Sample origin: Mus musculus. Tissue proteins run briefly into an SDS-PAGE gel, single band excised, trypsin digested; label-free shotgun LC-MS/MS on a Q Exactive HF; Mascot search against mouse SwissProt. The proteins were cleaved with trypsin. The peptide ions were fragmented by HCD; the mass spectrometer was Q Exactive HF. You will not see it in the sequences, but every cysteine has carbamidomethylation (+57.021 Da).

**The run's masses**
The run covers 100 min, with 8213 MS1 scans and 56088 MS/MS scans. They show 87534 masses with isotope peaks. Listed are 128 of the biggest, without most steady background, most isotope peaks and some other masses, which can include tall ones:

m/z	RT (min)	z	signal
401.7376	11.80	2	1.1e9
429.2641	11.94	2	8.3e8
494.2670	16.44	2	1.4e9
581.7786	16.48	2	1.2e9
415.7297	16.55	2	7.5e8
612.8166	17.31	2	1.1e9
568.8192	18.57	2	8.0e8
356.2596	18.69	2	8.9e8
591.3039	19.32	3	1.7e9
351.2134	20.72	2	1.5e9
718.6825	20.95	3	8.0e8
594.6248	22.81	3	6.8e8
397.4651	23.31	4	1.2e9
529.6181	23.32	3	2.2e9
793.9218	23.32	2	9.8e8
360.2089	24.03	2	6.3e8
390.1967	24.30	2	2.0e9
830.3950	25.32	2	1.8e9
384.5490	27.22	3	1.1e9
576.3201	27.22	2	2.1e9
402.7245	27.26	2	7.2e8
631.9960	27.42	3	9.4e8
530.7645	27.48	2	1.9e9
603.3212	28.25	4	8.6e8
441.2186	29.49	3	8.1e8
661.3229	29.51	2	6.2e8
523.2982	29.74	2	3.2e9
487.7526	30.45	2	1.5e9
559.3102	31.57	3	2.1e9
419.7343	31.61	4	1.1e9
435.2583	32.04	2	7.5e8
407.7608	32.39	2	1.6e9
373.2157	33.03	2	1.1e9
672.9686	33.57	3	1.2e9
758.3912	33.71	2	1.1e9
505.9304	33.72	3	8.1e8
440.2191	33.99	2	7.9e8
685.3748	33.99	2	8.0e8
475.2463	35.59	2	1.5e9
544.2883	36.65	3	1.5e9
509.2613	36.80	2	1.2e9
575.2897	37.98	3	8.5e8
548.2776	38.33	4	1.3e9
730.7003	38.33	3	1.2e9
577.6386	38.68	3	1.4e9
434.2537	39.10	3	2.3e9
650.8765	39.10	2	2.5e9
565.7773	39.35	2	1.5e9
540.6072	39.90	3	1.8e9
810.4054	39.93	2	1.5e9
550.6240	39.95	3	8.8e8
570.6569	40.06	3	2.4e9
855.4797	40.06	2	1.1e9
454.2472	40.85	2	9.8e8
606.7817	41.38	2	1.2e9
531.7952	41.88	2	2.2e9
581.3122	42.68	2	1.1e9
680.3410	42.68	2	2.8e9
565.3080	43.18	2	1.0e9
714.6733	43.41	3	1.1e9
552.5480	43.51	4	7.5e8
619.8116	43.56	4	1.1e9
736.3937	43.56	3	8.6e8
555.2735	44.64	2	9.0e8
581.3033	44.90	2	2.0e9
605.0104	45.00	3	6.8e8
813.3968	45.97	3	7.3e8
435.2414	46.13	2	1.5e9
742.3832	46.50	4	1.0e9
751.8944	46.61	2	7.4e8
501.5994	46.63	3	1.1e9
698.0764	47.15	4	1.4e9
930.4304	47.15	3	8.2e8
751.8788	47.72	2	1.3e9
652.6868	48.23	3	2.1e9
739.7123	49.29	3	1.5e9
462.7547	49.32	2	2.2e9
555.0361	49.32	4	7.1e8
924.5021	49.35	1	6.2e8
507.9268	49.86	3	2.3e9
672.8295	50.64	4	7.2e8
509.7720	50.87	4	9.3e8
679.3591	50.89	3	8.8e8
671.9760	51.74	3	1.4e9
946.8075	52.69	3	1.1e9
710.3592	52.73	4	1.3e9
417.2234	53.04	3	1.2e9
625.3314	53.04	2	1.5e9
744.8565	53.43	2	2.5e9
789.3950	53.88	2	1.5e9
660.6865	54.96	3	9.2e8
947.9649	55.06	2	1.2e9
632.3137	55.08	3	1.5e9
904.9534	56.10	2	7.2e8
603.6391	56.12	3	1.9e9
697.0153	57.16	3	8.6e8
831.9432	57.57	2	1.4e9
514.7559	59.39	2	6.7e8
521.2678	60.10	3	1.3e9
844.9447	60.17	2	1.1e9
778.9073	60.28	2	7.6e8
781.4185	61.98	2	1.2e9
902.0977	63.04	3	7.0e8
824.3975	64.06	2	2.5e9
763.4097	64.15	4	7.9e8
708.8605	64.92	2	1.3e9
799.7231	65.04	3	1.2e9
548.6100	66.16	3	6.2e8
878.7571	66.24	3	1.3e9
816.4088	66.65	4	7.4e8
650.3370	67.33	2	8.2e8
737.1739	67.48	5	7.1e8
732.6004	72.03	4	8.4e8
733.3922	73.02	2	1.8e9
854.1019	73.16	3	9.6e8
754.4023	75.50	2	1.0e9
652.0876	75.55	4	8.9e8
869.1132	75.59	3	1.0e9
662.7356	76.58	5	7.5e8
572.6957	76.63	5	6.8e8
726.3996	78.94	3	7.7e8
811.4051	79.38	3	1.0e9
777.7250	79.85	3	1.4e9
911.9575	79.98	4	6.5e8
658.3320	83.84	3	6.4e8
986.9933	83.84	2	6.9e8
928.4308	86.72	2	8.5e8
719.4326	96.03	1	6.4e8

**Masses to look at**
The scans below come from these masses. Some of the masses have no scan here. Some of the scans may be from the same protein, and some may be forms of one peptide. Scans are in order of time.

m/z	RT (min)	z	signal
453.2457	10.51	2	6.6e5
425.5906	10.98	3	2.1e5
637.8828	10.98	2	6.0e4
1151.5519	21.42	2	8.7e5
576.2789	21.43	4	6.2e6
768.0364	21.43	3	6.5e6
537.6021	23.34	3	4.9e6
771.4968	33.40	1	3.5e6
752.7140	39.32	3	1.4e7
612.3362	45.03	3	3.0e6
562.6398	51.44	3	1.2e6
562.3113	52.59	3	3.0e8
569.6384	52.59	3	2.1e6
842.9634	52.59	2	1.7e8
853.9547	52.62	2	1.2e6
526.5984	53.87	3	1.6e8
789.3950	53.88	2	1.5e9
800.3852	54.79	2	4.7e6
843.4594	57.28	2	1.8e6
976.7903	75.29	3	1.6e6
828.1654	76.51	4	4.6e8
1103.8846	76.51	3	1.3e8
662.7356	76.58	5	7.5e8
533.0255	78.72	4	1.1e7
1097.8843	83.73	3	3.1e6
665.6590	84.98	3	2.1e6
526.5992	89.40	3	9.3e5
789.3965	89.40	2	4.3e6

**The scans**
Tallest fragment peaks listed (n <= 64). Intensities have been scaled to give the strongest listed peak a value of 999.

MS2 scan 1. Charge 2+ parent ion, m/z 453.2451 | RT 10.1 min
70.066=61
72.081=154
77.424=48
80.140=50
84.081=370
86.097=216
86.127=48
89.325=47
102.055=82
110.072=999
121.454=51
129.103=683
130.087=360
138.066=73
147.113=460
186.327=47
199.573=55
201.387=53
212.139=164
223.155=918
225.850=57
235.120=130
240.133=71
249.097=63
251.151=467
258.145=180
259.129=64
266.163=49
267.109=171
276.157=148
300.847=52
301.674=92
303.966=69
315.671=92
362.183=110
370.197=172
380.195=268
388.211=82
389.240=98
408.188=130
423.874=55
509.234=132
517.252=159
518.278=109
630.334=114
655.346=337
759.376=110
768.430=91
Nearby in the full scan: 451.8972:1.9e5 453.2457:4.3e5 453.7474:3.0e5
Best hit: HIHELEK (confidence 99%)
From: Myosin-4 (Myh4, Q5SX39) (or a close relative)
Matched peaks:
Imm-K-NH3: 84.081
Imm-L/I: 86.097
Imm-E: 102.055
Imm-H: 110.072
y1-H2O: 129.103
y1-NH3: 130.087
y1: 147.113
a2: 223.155
internal HE-H2O: 249.097
b2: 251.151
y2-H2O: 258.145
b4 2+: 259.129
internal HE: 267.109
y2: 276.157
b5 2+: 315.671
b3-H2O: 370.197
b6 2+: 380.195
b3: 388.211
y3: 389.240
internal HELE: 509.234
b4: 517.252
y4: 518.278
b5: 630.334
y5: 655.346
b6: 759.376
y6: 768.430

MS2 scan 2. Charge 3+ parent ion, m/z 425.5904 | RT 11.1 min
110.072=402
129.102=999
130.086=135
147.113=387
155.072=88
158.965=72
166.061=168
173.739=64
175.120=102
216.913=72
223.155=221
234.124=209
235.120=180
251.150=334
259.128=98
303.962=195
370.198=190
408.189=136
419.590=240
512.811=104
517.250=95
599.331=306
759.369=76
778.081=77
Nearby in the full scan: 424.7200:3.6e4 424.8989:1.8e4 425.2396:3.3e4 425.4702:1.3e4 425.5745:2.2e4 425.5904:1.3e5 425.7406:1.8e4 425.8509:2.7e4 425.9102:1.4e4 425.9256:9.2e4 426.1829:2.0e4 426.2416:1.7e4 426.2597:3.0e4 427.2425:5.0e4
Relative to scan 1, this peptide measures about 369.27 Da heavier. Recurring here: that scan's b2, b4, b4 2+, b6 and y1.
Best hit: HIHELEKIKK (confidence 90%)
From: Myosin-4 (Myh4, Q5SX39) (or a close relative)
Matched peaks:
Imm-H: 110.072
y1-H2O: 129.102
y1-NH3: 130.086
y1: 147.113
a2: 223.155
b2: 251.150
b4 2+: 259.128
b3-H2O: 370.198
prec-H2O 3+: 419.590
y8 2+: 512.811
b4: 517.250
b6: 759.369

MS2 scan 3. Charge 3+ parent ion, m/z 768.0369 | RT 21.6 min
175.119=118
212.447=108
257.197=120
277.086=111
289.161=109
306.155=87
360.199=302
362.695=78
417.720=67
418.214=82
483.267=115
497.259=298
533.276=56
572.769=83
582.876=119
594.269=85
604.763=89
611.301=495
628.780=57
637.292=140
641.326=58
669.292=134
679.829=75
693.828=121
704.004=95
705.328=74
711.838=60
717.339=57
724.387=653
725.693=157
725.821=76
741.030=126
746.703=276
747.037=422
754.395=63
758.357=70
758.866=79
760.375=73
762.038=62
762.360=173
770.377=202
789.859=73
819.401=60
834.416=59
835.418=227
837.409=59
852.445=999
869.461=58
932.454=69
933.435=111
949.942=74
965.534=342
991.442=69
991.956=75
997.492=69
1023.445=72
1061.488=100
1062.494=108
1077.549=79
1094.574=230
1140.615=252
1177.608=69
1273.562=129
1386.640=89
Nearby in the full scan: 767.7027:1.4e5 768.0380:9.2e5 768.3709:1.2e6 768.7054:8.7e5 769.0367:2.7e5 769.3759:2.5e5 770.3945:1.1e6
Best hit: KKM(ox)EGDLNEM(ox)EIQLNHANR (confidence 99%)
From: Myosin-4 (Myh4, Q5SX39) (or a close relative)
Matched peaks:
y1: 175.119
b2: 257.197
internal M(ox)E: 277.086
y2: 289.161
y5 2+: 306.155
y3: 360.199
y6 2+: 362.695
y7-NH3 2+: 418.214
y8 2+: 483.267
y4: 497.259
b4: 533.276
y5-NH3: 594.269
b10 2+: 604.763
y5: 611.301
b6-CH4SO: 641.326
b11 2+: 669.292
b6: 705.328
y6: 724.387
prec-CH4SO 3+: 746.703
prec-CH4SO 3+ iso1: 747.037
prec-H2O 3+: 762.038
prec-NH3 3+: 762.360
b13 2+: 789.859
y7-NH3: 835.418
b14-H2O 2+: 837.409
y7: 852.445
b8: 932.454
y16 2+: 949.942
y8: 965.534
b9-CH4SO: 997.492
y17 2+: 1023.445
b9: 1061.488
b9 iso1: 1062.494
y9-NH3: 1077.549
y9: 1094.574
y10-CH4SO: 1177.608

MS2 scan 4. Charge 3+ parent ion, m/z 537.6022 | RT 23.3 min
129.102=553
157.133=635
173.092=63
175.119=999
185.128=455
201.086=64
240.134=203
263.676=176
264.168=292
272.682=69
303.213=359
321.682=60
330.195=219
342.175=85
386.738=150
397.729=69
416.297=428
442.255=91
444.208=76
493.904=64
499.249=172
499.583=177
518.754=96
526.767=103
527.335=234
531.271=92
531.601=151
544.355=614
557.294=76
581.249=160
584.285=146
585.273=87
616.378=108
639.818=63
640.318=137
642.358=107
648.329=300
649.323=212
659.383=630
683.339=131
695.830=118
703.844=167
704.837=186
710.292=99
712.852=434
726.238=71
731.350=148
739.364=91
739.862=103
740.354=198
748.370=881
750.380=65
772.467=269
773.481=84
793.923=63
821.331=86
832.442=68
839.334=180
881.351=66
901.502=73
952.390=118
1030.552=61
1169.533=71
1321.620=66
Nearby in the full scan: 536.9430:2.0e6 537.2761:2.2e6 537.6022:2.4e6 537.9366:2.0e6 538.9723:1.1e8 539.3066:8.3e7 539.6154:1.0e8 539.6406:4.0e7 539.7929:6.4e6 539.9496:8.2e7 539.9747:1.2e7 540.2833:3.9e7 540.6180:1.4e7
Best hit: no confident match

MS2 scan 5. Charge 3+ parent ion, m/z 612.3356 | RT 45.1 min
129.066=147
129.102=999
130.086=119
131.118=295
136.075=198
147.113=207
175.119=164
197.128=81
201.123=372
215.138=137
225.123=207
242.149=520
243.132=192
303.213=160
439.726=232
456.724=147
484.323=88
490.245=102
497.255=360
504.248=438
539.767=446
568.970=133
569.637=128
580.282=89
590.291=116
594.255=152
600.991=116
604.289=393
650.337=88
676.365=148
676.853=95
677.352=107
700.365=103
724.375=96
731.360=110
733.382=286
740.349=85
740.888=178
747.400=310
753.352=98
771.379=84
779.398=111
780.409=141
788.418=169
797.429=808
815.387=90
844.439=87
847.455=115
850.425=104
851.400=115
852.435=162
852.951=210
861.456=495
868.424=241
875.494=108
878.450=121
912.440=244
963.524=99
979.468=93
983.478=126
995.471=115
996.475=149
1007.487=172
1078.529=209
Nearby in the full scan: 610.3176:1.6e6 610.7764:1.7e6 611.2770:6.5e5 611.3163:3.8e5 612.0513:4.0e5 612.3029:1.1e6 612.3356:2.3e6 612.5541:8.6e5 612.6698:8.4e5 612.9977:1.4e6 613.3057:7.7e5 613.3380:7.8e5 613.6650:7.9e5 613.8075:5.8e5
Best hit: IQLELNQVKSEIDRK, carrying a sodium ion in place of a proton (+21.982 Da) at an undetermined site (confidence 90%)
From: Myosin-4 (Myh4, Q5SX39) (or a close relative)
Matched peaks:
y1-H2O: 129.102
y1-NH3: 130.086
y1: 147.113
b2-NH3: 225.123
b2: 242.149
y2: 303.213
b6: 733.382
y12 2+: 740.888
y6: 747.400
y13-H2O 2+: 788.418
y13 2+: 797.429
y14-NH3 2+: 852.951
y7: 875.494

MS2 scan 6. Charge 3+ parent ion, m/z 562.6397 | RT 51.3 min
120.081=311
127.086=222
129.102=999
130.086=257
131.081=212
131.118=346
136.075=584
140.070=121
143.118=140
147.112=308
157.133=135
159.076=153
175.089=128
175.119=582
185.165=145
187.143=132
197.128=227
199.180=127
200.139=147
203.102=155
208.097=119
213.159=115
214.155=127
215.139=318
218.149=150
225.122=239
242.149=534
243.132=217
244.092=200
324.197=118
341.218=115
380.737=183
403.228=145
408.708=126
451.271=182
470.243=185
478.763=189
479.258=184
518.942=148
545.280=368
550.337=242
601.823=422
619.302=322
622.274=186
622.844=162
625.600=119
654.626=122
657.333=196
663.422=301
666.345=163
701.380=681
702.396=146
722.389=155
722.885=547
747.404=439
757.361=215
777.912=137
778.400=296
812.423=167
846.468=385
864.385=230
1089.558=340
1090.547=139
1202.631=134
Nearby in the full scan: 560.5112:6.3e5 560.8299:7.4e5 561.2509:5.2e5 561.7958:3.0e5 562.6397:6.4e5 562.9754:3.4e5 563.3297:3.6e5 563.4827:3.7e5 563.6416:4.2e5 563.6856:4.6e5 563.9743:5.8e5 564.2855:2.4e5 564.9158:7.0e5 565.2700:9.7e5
Compared with scan 5, this peptide measures about 149.09 Da lighter. The peaks in common include scan 5's b2. Shifted by that mass, divided by the ion's charge: scan 5's y12 2+ to 666.345 (y11 2+ here), y13 2+ to 722.885 (y12 2+ here).
Best hit: IQLELN(deam)QVKSEIDR (confidence 75%); else IQLELNQ(deam)VKSEIDR (confidence 25%)
Localization is not certain.
From: Myosin-4 (Myh4, Q5SX39) (or a close relative)
Matched peaks for the first candidate:
y1: 175.119
a2: 214.155
b2-NH3: 225.122
b2: 242.149
y3: 403.228
y8-H2O 2+: 478.763
y8-NH3 2+: 479.258
y9 2+: 545.280
y10 2+: 601.823
y5: 619.302
y11-H2O 2+: 657.333
y11 2+: 666.345
y12 2+: 722.885
y6: 747.404
y13-H2O 2+: 777.912
y13-NH3 2+: 778.400
y7: 846.468
y9: 1089.558
y10: 1202.631

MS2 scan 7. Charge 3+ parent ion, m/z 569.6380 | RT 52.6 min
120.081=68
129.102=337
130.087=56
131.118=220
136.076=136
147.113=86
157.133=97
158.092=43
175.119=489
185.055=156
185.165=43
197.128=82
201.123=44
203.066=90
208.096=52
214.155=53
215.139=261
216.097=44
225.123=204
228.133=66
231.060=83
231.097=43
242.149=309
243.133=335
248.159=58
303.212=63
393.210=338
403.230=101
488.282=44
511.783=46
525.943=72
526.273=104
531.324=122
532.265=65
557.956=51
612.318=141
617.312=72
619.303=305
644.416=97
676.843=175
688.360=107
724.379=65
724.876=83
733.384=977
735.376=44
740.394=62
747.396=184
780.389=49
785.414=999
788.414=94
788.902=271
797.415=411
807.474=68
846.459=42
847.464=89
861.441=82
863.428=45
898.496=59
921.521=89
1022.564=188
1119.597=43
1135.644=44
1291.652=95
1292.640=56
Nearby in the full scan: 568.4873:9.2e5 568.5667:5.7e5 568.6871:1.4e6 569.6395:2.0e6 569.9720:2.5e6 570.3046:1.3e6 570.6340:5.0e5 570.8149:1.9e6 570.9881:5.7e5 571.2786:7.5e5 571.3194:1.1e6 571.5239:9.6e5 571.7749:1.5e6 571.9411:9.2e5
Relative to scan 5, the neutral mass is about 128.09 Da lighter. Shared peaks include scan 5's b2 and b6. Moved by the same mass, divided by the ion's charge: scan 5's y2 to 175.119 (y1 here), y6 to 619.303 (y5 here), y7 to 747.396 (y6 here), y12 2+ to 676.843 (y11 2+ here).
Best hit: IQLELNQVKSEIDR with a sodium ion in place of a proton (+21.982 Da); the site is not settled (confidence 90%)
From: Myosin-4 (Myh4, Q5SX39) (or a close relative)
Matched peaks:
y1-NH3: 158.092
y1: 175.119
a2: 214.155
internal EI-CO: 215.139
b2-NH3: 225.123
internal LN: 228.133
b2: 242.149
internal EI: 243.133
y3: 403.230
y4: 532.265
y5: 619.303
y11 2+: 676.843
y12-H2O 2+: 724.379
y12-NH3 2+: 724.876
b6: 733.384
y6: 747.396
y13-H2O 2+: 788.414
y13-NH3 2+: 788.902
y13 2+: 797.415
y7: 846.459
b7: 861.441

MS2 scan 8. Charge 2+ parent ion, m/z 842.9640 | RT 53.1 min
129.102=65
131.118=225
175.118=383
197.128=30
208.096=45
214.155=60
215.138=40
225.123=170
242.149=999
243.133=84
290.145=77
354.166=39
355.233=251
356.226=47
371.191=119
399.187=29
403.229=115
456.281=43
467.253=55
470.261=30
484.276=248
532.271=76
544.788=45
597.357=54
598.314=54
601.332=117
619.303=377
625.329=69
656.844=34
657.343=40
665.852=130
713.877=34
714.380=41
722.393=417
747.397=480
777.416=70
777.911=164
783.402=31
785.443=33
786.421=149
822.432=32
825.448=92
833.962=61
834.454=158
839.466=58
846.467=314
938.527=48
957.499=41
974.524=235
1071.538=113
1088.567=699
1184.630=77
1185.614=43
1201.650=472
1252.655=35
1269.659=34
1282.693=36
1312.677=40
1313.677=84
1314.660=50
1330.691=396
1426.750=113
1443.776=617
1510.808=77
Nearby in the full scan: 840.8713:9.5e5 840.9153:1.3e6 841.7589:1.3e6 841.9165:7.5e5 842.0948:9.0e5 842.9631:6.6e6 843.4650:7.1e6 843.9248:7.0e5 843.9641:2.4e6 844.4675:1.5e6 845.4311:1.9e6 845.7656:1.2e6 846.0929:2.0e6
Relative to scan 7, this peptide measures about 21.98 Da lighter. Recurring here: scan 7's b2, y1, y3, y4, y5, y6 and y7. Moved by the same mass, divided by the ion's charge: scan 7's b7 to 839.466, y11 2+ to 665.852, y13 2+ to 786.421.
Best hit: IQLELNQVKSEIDR (confidence 99%)
From: Myosin-4 (Myh4, Q5SX39) (or a close relative)
Matched peaks:
y1: 175.118
a2: 214.155
internal LE-CO: 215.138
b2-NH3: 225.123
b2: 242.149
internal LE: 243.133
y2: 290.145
b3: 355.233
internal QVK: 356.226
internal QLE: 371.191
y3: 403.229
a4: 456.281
b4-NH3: 467.253
internal LELN: 470.261
b4: 484.276
y4: 532.271
y9 2+: 544.788
b5: 597.357
y10 2+: 601.332
y5: 619.303
y11-H2O 2+: 656.844
y11-NH3 2+: 657.343
y11 2+: 665.852
y12-NH3 2+: 713.877
y12-NH3 2+ iso1: 714.380
y12 2+: 722.393
y6: 747.397
y13-H2O 2+: 777.416
y13-NH3 2+: 777.911
y13 2+: 786.421
b7-NH3: 822.432
prec-H2O 2+: 833.962
prec-NH3 2+: 834.454
b7: 839.466
y7: 846.467
b8: 938.527
y8-NH3: 957.499
y8: 974.524
y9-NH3: 1071.538
y9: 1088.567
y10-NH3: 1184.630
y10: 1201.650
b11: 1282.693
y11-H2O: 1312.677
y11-NH3: 1313.677
y11: 1330.691
y12-NH3: 1426.750
y12: 1443.776
b13: 1510.808

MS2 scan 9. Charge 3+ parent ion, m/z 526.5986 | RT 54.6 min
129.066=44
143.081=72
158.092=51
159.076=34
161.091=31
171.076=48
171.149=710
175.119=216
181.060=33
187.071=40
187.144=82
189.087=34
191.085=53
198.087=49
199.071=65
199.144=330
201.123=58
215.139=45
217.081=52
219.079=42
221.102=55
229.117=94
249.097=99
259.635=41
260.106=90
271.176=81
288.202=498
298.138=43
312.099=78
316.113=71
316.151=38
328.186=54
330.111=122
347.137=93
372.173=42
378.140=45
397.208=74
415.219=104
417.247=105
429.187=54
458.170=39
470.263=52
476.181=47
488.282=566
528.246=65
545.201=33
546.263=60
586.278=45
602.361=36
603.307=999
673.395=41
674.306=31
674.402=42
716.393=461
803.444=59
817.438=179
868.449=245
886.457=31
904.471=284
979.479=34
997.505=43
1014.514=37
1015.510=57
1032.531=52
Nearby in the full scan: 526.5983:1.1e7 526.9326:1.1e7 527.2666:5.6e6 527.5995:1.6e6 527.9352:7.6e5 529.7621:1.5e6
Best hit: VVESMQSTLDAEIR (confidence 99%)
From: Myosin-4 (Myh4, Q5SX39) (or a close relative)
Matched peaks:
y1-NH3: 158.092
internal DA-CO: 159.076
internal ST-CO: 161.091
internal ST-H2O: 171.076
a2: 171.149
y1: 175.119
internal DA: 187.071
internal TL-CO: 187.144
internal ST: 189.087
internal SM-CO: 191.085
internal ES-H2O: 199.071
b2: 199.144
internal VE-CO: 201.123
internal TL: 215.139
internal ES: 217.081
internal SM: 219.079
internal VE: 229.117
internal MQ: 260.106
y2-NH3: 271.176
y2: 288.202
internal VES-H2O: 298.138
internal DAE: 316.113
internal VES: 316.151
b3: 328.186
internal SMQ: 347.137
b4-H2O: 397.208
b4: 415.219
y3: 417.247
internal ESMQ: 476.181
y4: 488.282
b5-H2O: 528.246
b5: 546.263
y5-NH3: 586.278
y5: 603.307
y6: 716.393
y7: 817.438
y8-H2O: 886.457
y8: 904.471
y9-H2O: 1014.514
y9-NH3: 1015.510
y9: 1032.531

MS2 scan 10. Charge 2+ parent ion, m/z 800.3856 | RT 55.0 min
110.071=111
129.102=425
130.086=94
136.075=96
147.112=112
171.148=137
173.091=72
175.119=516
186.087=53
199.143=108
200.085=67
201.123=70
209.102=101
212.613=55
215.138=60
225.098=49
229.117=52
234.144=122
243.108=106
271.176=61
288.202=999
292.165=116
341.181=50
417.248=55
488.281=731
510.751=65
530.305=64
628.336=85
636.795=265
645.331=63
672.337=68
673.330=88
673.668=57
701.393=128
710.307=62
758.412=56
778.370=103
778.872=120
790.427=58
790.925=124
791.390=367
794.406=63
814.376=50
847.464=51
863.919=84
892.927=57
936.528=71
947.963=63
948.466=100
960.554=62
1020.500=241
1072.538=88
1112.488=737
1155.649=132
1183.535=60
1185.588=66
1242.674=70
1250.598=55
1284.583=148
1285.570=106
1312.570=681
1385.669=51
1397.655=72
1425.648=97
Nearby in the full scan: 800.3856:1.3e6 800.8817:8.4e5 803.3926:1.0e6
Best hit: no peptide assigned

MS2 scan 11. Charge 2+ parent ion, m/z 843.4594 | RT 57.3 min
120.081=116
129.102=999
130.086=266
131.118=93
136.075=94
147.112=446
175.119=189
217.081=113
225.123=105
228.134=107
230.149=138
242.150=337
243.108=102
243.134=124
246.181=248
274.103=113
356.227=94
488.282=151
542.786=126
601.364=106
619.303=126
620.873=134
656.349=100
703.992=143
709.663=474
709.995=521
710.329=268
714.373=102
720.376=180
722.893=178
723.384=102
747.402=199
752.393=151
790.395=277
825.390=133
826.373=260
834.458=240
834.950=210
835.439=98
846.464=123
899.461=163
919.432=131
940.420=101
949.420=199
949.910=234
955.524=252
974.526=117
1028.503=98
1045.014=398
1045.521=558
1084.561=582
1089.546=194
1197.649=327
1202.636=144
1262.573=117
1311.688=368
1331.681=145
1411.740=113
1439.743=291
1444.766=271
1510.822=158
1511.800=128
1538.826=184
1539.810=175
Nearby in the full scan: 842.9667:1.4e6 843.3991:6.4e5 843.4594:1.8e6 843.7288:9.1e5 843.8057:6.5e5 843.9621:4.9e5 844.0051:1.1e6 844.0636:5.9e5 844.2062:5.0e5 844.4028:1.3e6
Compared with scan 8, the neutral mass is about 0.99 Da heavier. Recurring here: that scan's b2, y1, y5, y6, y7 and y8. Shifted by that mass: that scan's b13 to 1511.800, y9 to 1089.546, y10 to 1202.636, y11 to 1331.681, y12 to 1444.766.
Best hit: IQLELN(deam)QVKSEIDR (confidence 95%)
From: Myosin-4 (Myh4, Q5SX39) (or a close relative)
Matched peaks:
y1: 175.119
b2-NH3: 225.123
b2: 242.150
internal QVK: 356.227
y5: 619.303
y12-NH3 2+: 714.373
y12 2+: 722.893
y6: 747.402
prec-H2O 2+: 834.458
prec-NH3 2+: 834.950
y7: 846.464
y8: 974.526
y9: 1089.546
y10: 1202.636
y11: 1331.681
y12: 1444.766
b13: 1511.800

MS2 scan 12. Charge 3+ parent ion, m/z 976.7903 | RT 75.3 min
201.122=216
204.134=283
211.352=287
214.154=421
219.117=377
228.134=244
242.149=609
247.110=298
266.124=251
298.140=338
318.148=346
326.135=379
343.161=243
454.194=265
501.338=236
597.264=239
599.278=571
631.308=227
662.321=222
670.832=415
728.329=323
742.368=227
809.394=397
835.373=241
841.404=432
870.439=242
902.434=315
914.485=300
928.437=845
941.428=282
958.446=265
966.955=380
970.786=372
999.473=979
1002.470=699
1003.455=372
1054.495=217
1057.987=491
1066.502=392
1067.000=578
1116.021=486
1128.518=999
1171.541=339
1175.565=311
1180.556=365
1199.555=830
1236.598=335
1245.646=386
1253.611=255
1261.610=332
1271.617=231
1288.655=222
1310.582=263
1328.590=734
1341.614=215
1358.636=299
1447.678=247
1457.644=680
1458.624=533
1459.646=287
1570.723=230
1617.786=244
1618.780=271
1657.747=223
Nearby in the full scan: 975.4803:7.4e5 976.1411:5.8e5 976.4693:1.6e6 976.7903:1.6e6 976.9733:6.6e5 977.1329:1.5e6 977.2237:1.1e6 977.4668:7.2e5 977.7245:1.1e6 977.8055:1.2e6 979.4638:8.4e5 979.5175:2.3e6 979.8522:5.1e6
Best hit: QIDQEKSELQ(deam)ASLEEAEASLEHEEGK (confidence 75%); else QIDQ(deam)EKSELQASLEEAEASLEHEEGK (confidence 10%); else anything else (confidence 15%)
Localization is not certain.
From: Myosin-4 (Myh4, Q5SX39)
Matched peaks for the first candidate:
internal SL: 201.122
y2: 204.134
a2: 214.154
b2: 242.149
y5: 599.278
b6: 742.368
y7: 841.404
y8: 928.437
b8-NH3: 941.428
b8: 958.446
prec-H2O 3+: 970.786
y9: 999.473
b9-NH3: 1054.495
y10: 1128.518
y11: 1199.555
b11-H2O: 1253.611
b11: 1271.617
y12-H2O: 1310.582
y12: 1328.590
b12-NH3: 1341.614
b12: 1358.636
y13: 1457.644
y14: 1570.723
y15: 1657.747

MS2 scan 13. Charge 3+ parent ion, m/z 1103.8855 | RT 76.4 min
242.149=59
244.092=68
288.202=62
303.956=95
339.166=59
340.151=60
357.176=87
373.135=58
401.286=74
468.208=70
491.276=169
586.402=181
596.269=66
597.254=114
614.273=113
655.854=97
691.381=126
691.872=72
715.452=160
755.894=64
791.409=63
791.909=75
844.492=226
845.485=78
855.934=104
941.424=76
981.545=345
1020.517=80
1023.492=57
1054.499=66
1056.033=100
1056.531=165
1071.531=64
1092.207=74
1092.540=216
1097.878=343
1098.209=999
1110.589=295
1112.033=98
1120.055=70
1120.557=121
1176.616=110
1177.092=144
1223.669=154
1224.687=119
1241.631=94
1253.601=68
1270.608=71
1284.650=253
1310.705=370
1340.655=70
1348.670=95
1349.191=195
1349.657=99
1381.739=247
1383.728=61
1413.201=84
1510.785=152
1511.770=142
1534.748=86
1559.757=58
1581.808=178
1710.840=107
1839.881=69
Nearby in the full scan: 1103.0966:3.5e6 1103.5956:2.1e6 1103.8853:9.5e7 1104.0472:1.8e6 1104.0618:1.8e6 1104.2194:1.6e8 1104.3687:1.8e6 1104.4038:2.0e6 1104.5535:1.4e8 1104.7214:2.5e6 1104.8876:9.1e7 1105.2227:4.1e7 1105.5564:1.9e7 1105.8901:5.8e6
Best hit: QIDQEKSELQASLEEAEASLEHEEGKILR (confidence 99%)
From: Myosin-4 (Myh4, Q5SX39)
Matched peaks:
b2: 242.149
internal DQ: 244.092
y2: 288.202
b3-H2O: 339.166
b3-NH3: 340.151
b3: 357.176
internal DQE: 373.135
y3: 401.286
b4-NH3: 468.208
y8 2+: 491.276
y5: 586.402
b5-H2O: 596.269
b5-NH3: 597.254
b5: 614.273
y11 2+: 655.854
y12 2+: 691.381
y6: 715.452
y13 2+: 755.894
y14 2+: 791.409
y14 2+ iso1: 791.909
y7: 844.492
y15 2+: 855.934
b8-NH3: 941.424
y8: 981.545
y18 2+: 1020.517
b9-NH3: 1054.499
y19 2+: 1056.033
y19 2+ iso1: 1056.531
b9: 1071.531
prec-H2O 3+: 1097.878
prec-NH3 3+: 1098.209
y9: 1110.589
y20 2+: 1120.055
y20 2+ iso1: 1120.557
y21 2+: 1176.616
y10: 1223.669
b11-NH3: 1253.601
b11: 1270.608
y23 2+: 1284.650
y11: 1310.705
y24 2+: 1348.670
y12: 1381.739
y25 2+: 1413.201
y13: 1510.785
y27 2+: 1534.748
b28-NH3 2+: 1559.757
y14: 1581.808
y15: 1710.840
y16: 1839.881

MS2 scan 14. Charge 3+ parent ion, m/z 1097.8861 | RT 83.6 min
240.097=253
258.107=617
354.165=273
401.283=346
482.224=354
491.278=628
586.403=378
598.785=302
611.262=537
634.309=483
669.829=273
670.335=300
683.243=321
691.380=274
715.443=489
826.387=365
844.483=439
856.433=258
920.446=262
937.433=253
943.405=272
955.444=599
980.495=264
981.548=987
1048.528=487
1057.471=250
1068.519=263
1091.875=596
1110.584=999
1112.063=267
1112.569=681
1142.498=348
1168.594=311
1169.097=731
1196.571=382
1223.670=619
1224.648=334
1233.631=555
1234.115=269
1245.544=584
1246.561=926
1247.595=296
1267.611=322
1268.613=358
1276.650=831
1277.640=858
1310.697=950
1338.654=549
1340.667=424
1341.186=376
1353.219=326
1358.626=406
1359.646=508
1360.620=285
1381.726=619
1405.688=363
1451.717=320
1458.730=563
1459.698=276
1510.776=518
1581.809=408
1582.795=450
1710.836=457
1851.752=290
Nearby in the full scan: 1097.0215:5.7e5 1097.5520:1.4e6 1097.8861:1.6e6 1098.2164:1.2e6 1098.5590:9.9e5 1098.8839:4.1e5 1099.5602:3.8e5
Best hit: QID(-h2o)QEKSELQASLEEAEASLEHEEGKILR (confidence 10%); else QIDQEKS(-h2o)ELQASLEEAEASLEHEEGKILR (confidence 5%); else QIDQEKSELQAS(-h2o)LEEAEASLEHEEGKILR (confidence 5%); else QIDQE(-h2o)KSELQASLEEAEASLEHEEGKILR (confidence 5%); else anything else (confidence 75%)
Localization is not certain.
From: Myosin-4 (Myh4, Q5SX39), if the peptide is right
Matched peaks for the first candidate:
b6-NH3 2+: 354.165
y3: 401.283
y8 2+: 491.278
y5: 586.403
b12 2+: 670.335
y12 2+: 691.380
y6: 715.443
y7: 844.483
y16 2+: 920.446
y8: 981.548
prec-H2O 3+: 1091.875
y9: 1110.584
y10: 1223.670
y11: 1310.697
y12: 1381.726
y13: 1510.776
y14: 1581.809
b15: 1710.836

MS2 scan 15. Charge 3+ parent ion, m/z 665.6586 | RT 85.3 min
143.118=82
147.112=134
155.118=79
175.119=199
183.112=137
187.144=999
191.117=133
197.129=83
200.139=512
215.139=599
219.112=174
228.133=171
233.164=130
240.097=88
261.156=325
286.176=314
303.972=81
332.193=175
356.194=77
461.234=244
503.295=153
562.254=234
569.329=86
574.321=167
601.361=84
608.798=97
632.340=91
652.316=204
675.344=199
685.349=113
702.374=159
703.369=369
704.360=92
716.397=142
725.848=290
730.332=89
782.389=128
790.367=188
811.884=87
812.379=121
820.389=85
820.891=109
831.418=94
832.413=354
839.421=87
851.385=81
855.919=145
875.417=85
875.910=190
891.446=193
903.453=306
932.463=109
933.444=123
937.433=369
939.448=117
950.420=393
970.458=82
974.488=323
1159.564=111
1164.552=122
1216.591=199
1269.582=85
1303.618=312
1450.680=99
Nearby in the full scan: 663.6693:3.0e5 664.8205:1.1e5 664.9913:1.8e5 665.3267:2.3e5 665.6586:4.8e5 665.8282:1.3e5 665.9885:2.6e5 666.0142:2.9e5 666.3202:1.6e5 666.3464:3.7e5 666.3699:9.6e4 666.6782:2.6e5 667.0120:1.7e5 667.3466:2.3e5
Best hit: NLQQEISDLTEQIAEGGK plus a sodium ion in place of a proton (+21.982 Da), site not determined (confidence 90%)
From: Myosin-4 (Myh4, Q5SX39) (or a close relative)
Matched peaks:
y1: 147.112
a2: 200.139
b2: 228.133
y3: 261.156
b3: 356.194
y5: 461.234
y6: 574.321
y7-NH3: 685.349
y7: 702.374
y15-NH3 2+: 811.884
y15-NH3 2+ iso1: 812.379
y15 2+: 820.389
y15 2+ iso1: 820.891
y8: 831.418
y16-H2O 2+: 875.417
y16-NH3 2+: 875.910
y9: 932.463
b8: 950.420
b10: 1164.552

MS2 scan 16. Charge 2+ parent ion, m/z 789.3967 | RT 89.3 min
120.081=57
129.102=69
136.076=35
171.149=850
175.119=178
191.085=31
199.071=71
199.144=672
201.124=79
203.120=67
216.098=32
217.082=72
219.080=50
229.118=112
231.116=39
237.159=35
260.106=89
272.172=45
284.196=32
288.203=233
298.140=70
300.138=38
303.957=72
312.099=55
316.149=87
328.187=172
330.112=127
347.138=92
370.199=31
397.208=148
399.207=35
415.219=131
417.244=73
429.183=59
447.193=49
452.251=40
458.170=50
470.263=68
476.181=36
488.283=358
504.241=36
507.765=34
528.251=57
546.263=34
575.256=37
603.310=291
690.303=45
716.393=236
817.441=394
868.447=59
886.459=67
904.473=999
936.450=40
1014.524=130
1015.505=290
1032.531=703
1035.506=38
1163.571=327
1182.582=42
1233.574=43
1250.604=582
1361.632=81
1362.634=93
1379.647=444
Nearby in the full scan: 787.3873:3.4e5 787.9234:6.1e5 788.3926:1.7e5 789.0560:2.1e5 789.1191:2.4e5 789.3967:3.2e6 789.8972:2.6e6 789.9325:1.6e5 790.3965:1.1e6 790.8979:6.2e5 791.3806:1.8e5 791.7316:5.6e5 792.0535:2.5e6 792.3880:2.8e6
Same neutral mass as scan 9, in a different charge state, but 35 min later. The peaks in common include scan 9's y2, y3, y4, y5, y6, y7, y8 and y9.
Best hit: VVESMQSTLDAEIR (confidence 99%)
From: Myosin-4 (Myh4, Q5SX39) (or a close relative)
Matched peaks:
a2: 171.149
y1: 175.119
internal SM-CO: 191.085
internal ES-H2O: 199.071
b2: 199.144
internal VE-CO: 201.124
internal QS: 216.098
internal ES: 217.082
internal SM: 219.080
internal VE: 229.118
internal MQ: 260.106
y2: 288.203
internal VES-H2O: 298.140
internal VES: 316.149
b3: 328.187
internal SMQ: 347.138
b4-H2O: 397.208
b4: 415.219
y3: 417.244
internal VESM: 447.193
internal ESMQ: 476.181
y4: 488.283
y9-H2O 2+: 507.765
b5-H2O: 528.251
b5: 546.263
y5: 603.310
y6: 716.393
y7: 817.441
y8-H2O: 886.459
y8: 904.473
y9-H2O: 1014.524
y9-NH3: 1015.505
y9: 1032.531
y10: 1163.571
y11-NH3: 1233.574
y11: 1250.604
y12-H2O: 1361.632
y12-H2O iso1: 1362.634
y12: 1379.647

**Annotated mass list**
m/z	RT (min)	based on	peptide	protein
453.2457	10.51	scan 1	HIHELEK	Myh4 (or a close relative)
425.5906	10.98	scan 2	HIHELEKIKK	Myh4 (or a close relative)
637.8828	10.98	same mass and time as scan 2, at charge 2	HIHELEKIKK	Myh4 (or a close relative)
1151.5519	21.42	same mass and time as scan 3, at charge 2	KKM(ox)EGDLNEM(ox)EIQLNHANR	Myh4 (or a close relative)
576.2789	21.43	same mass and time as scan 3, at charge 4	KKM(ox)EGDLNEM(ox)EIQLNHANR	Myh4 (or a close relative)
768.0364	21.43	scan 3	KKM(ox)EGDLNEM(ox)EIQLNHANR	Myh4 (or a close relative)
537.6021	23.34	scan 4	no label	-
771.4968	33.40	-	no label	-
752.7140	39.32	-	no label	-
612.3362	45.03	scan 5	IQLELNQVKSEIDRK and a sodium ion in place of a proton (+21.982 Da), position not fixed by the fragments	Myh4 (or a close relative)
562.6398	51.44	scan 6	IQLELN(deam)QVKSEIDR (site uncertain)	Myh4 (or a close relative)
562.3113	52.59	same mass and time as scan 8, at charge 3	IQLELNQVKSEIDR	Myh4 (or a close relative)
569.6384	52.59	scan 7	IQLELNQVKSEIDR + a sodium ion in place of a proton (+21.982 Da) (site open)	Myh4 (or a close relative)
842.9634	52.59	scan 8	IQLELNQVKSEIDR	Myh4 (or a close relative)
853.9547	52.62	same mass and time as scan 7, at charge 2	IQLELNQVKSEIDR with a sodium ion in place of a proton (+21.982 Da); the site is not settled	Myh4 (or a close relative)
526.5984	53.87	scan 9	VVESMQSTLDAEIR	Myh4 (or a close relative)
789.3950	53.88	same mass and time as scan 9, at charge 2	VVESMQSTLDAEIR	Myh4 (or a close relative)
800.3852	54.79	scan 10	no label	-
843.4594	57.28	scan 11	IQLELN(deam)QVKSEIDR	Myh4 (or a close relative)
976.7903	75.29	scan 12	QIDQEKSELQ(deam)ASLEEAEASLEHEEGK (site uncertain)	Myh4
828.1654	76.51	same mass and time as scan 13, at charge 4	QIDQEKSELQASLEEAEASLEHEEGKILR	Myh4
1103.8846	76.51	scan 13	QIDQEKSELQASLEEAEASLEHEEGKILR	Myh4
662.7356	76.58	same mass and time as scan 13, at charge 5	QIDQEKSELQASLEEAEASLEHEEGKILR	Myh4
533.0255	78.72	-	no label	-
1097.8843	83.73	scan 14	QID(-h2o)QEKSELQASLEEAEASLEHEEGKILR (only a guess)	Myh4, if the peptide is right
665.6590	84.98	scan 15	NLQQEISDLTEQIAEGGK, carrying a sodium ion in place of a proton (+21.982 Da) at an undetermined site	Myh4 (or a close relative)
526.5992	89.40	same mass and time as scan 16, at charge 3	VVESMQSTLDAEIR	Myh4 (or a close relative)
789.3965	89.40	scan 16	VVESMQSTLDAEIR	Myh4 (or a close relative)

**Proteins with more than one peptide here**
- Scans 1, 2, 3, 5, 6, 7, 8, 9, 11, 12, 13, 15 and 16: 9 peptides of Myosin-4 (Myh4, Q5SX39). These scans cover residues 1508-1579, 1597-1610 and 1620-1638 of its 1939 residues. 7 of the peptides could also come from a close relative. Scan 14 may belong here too.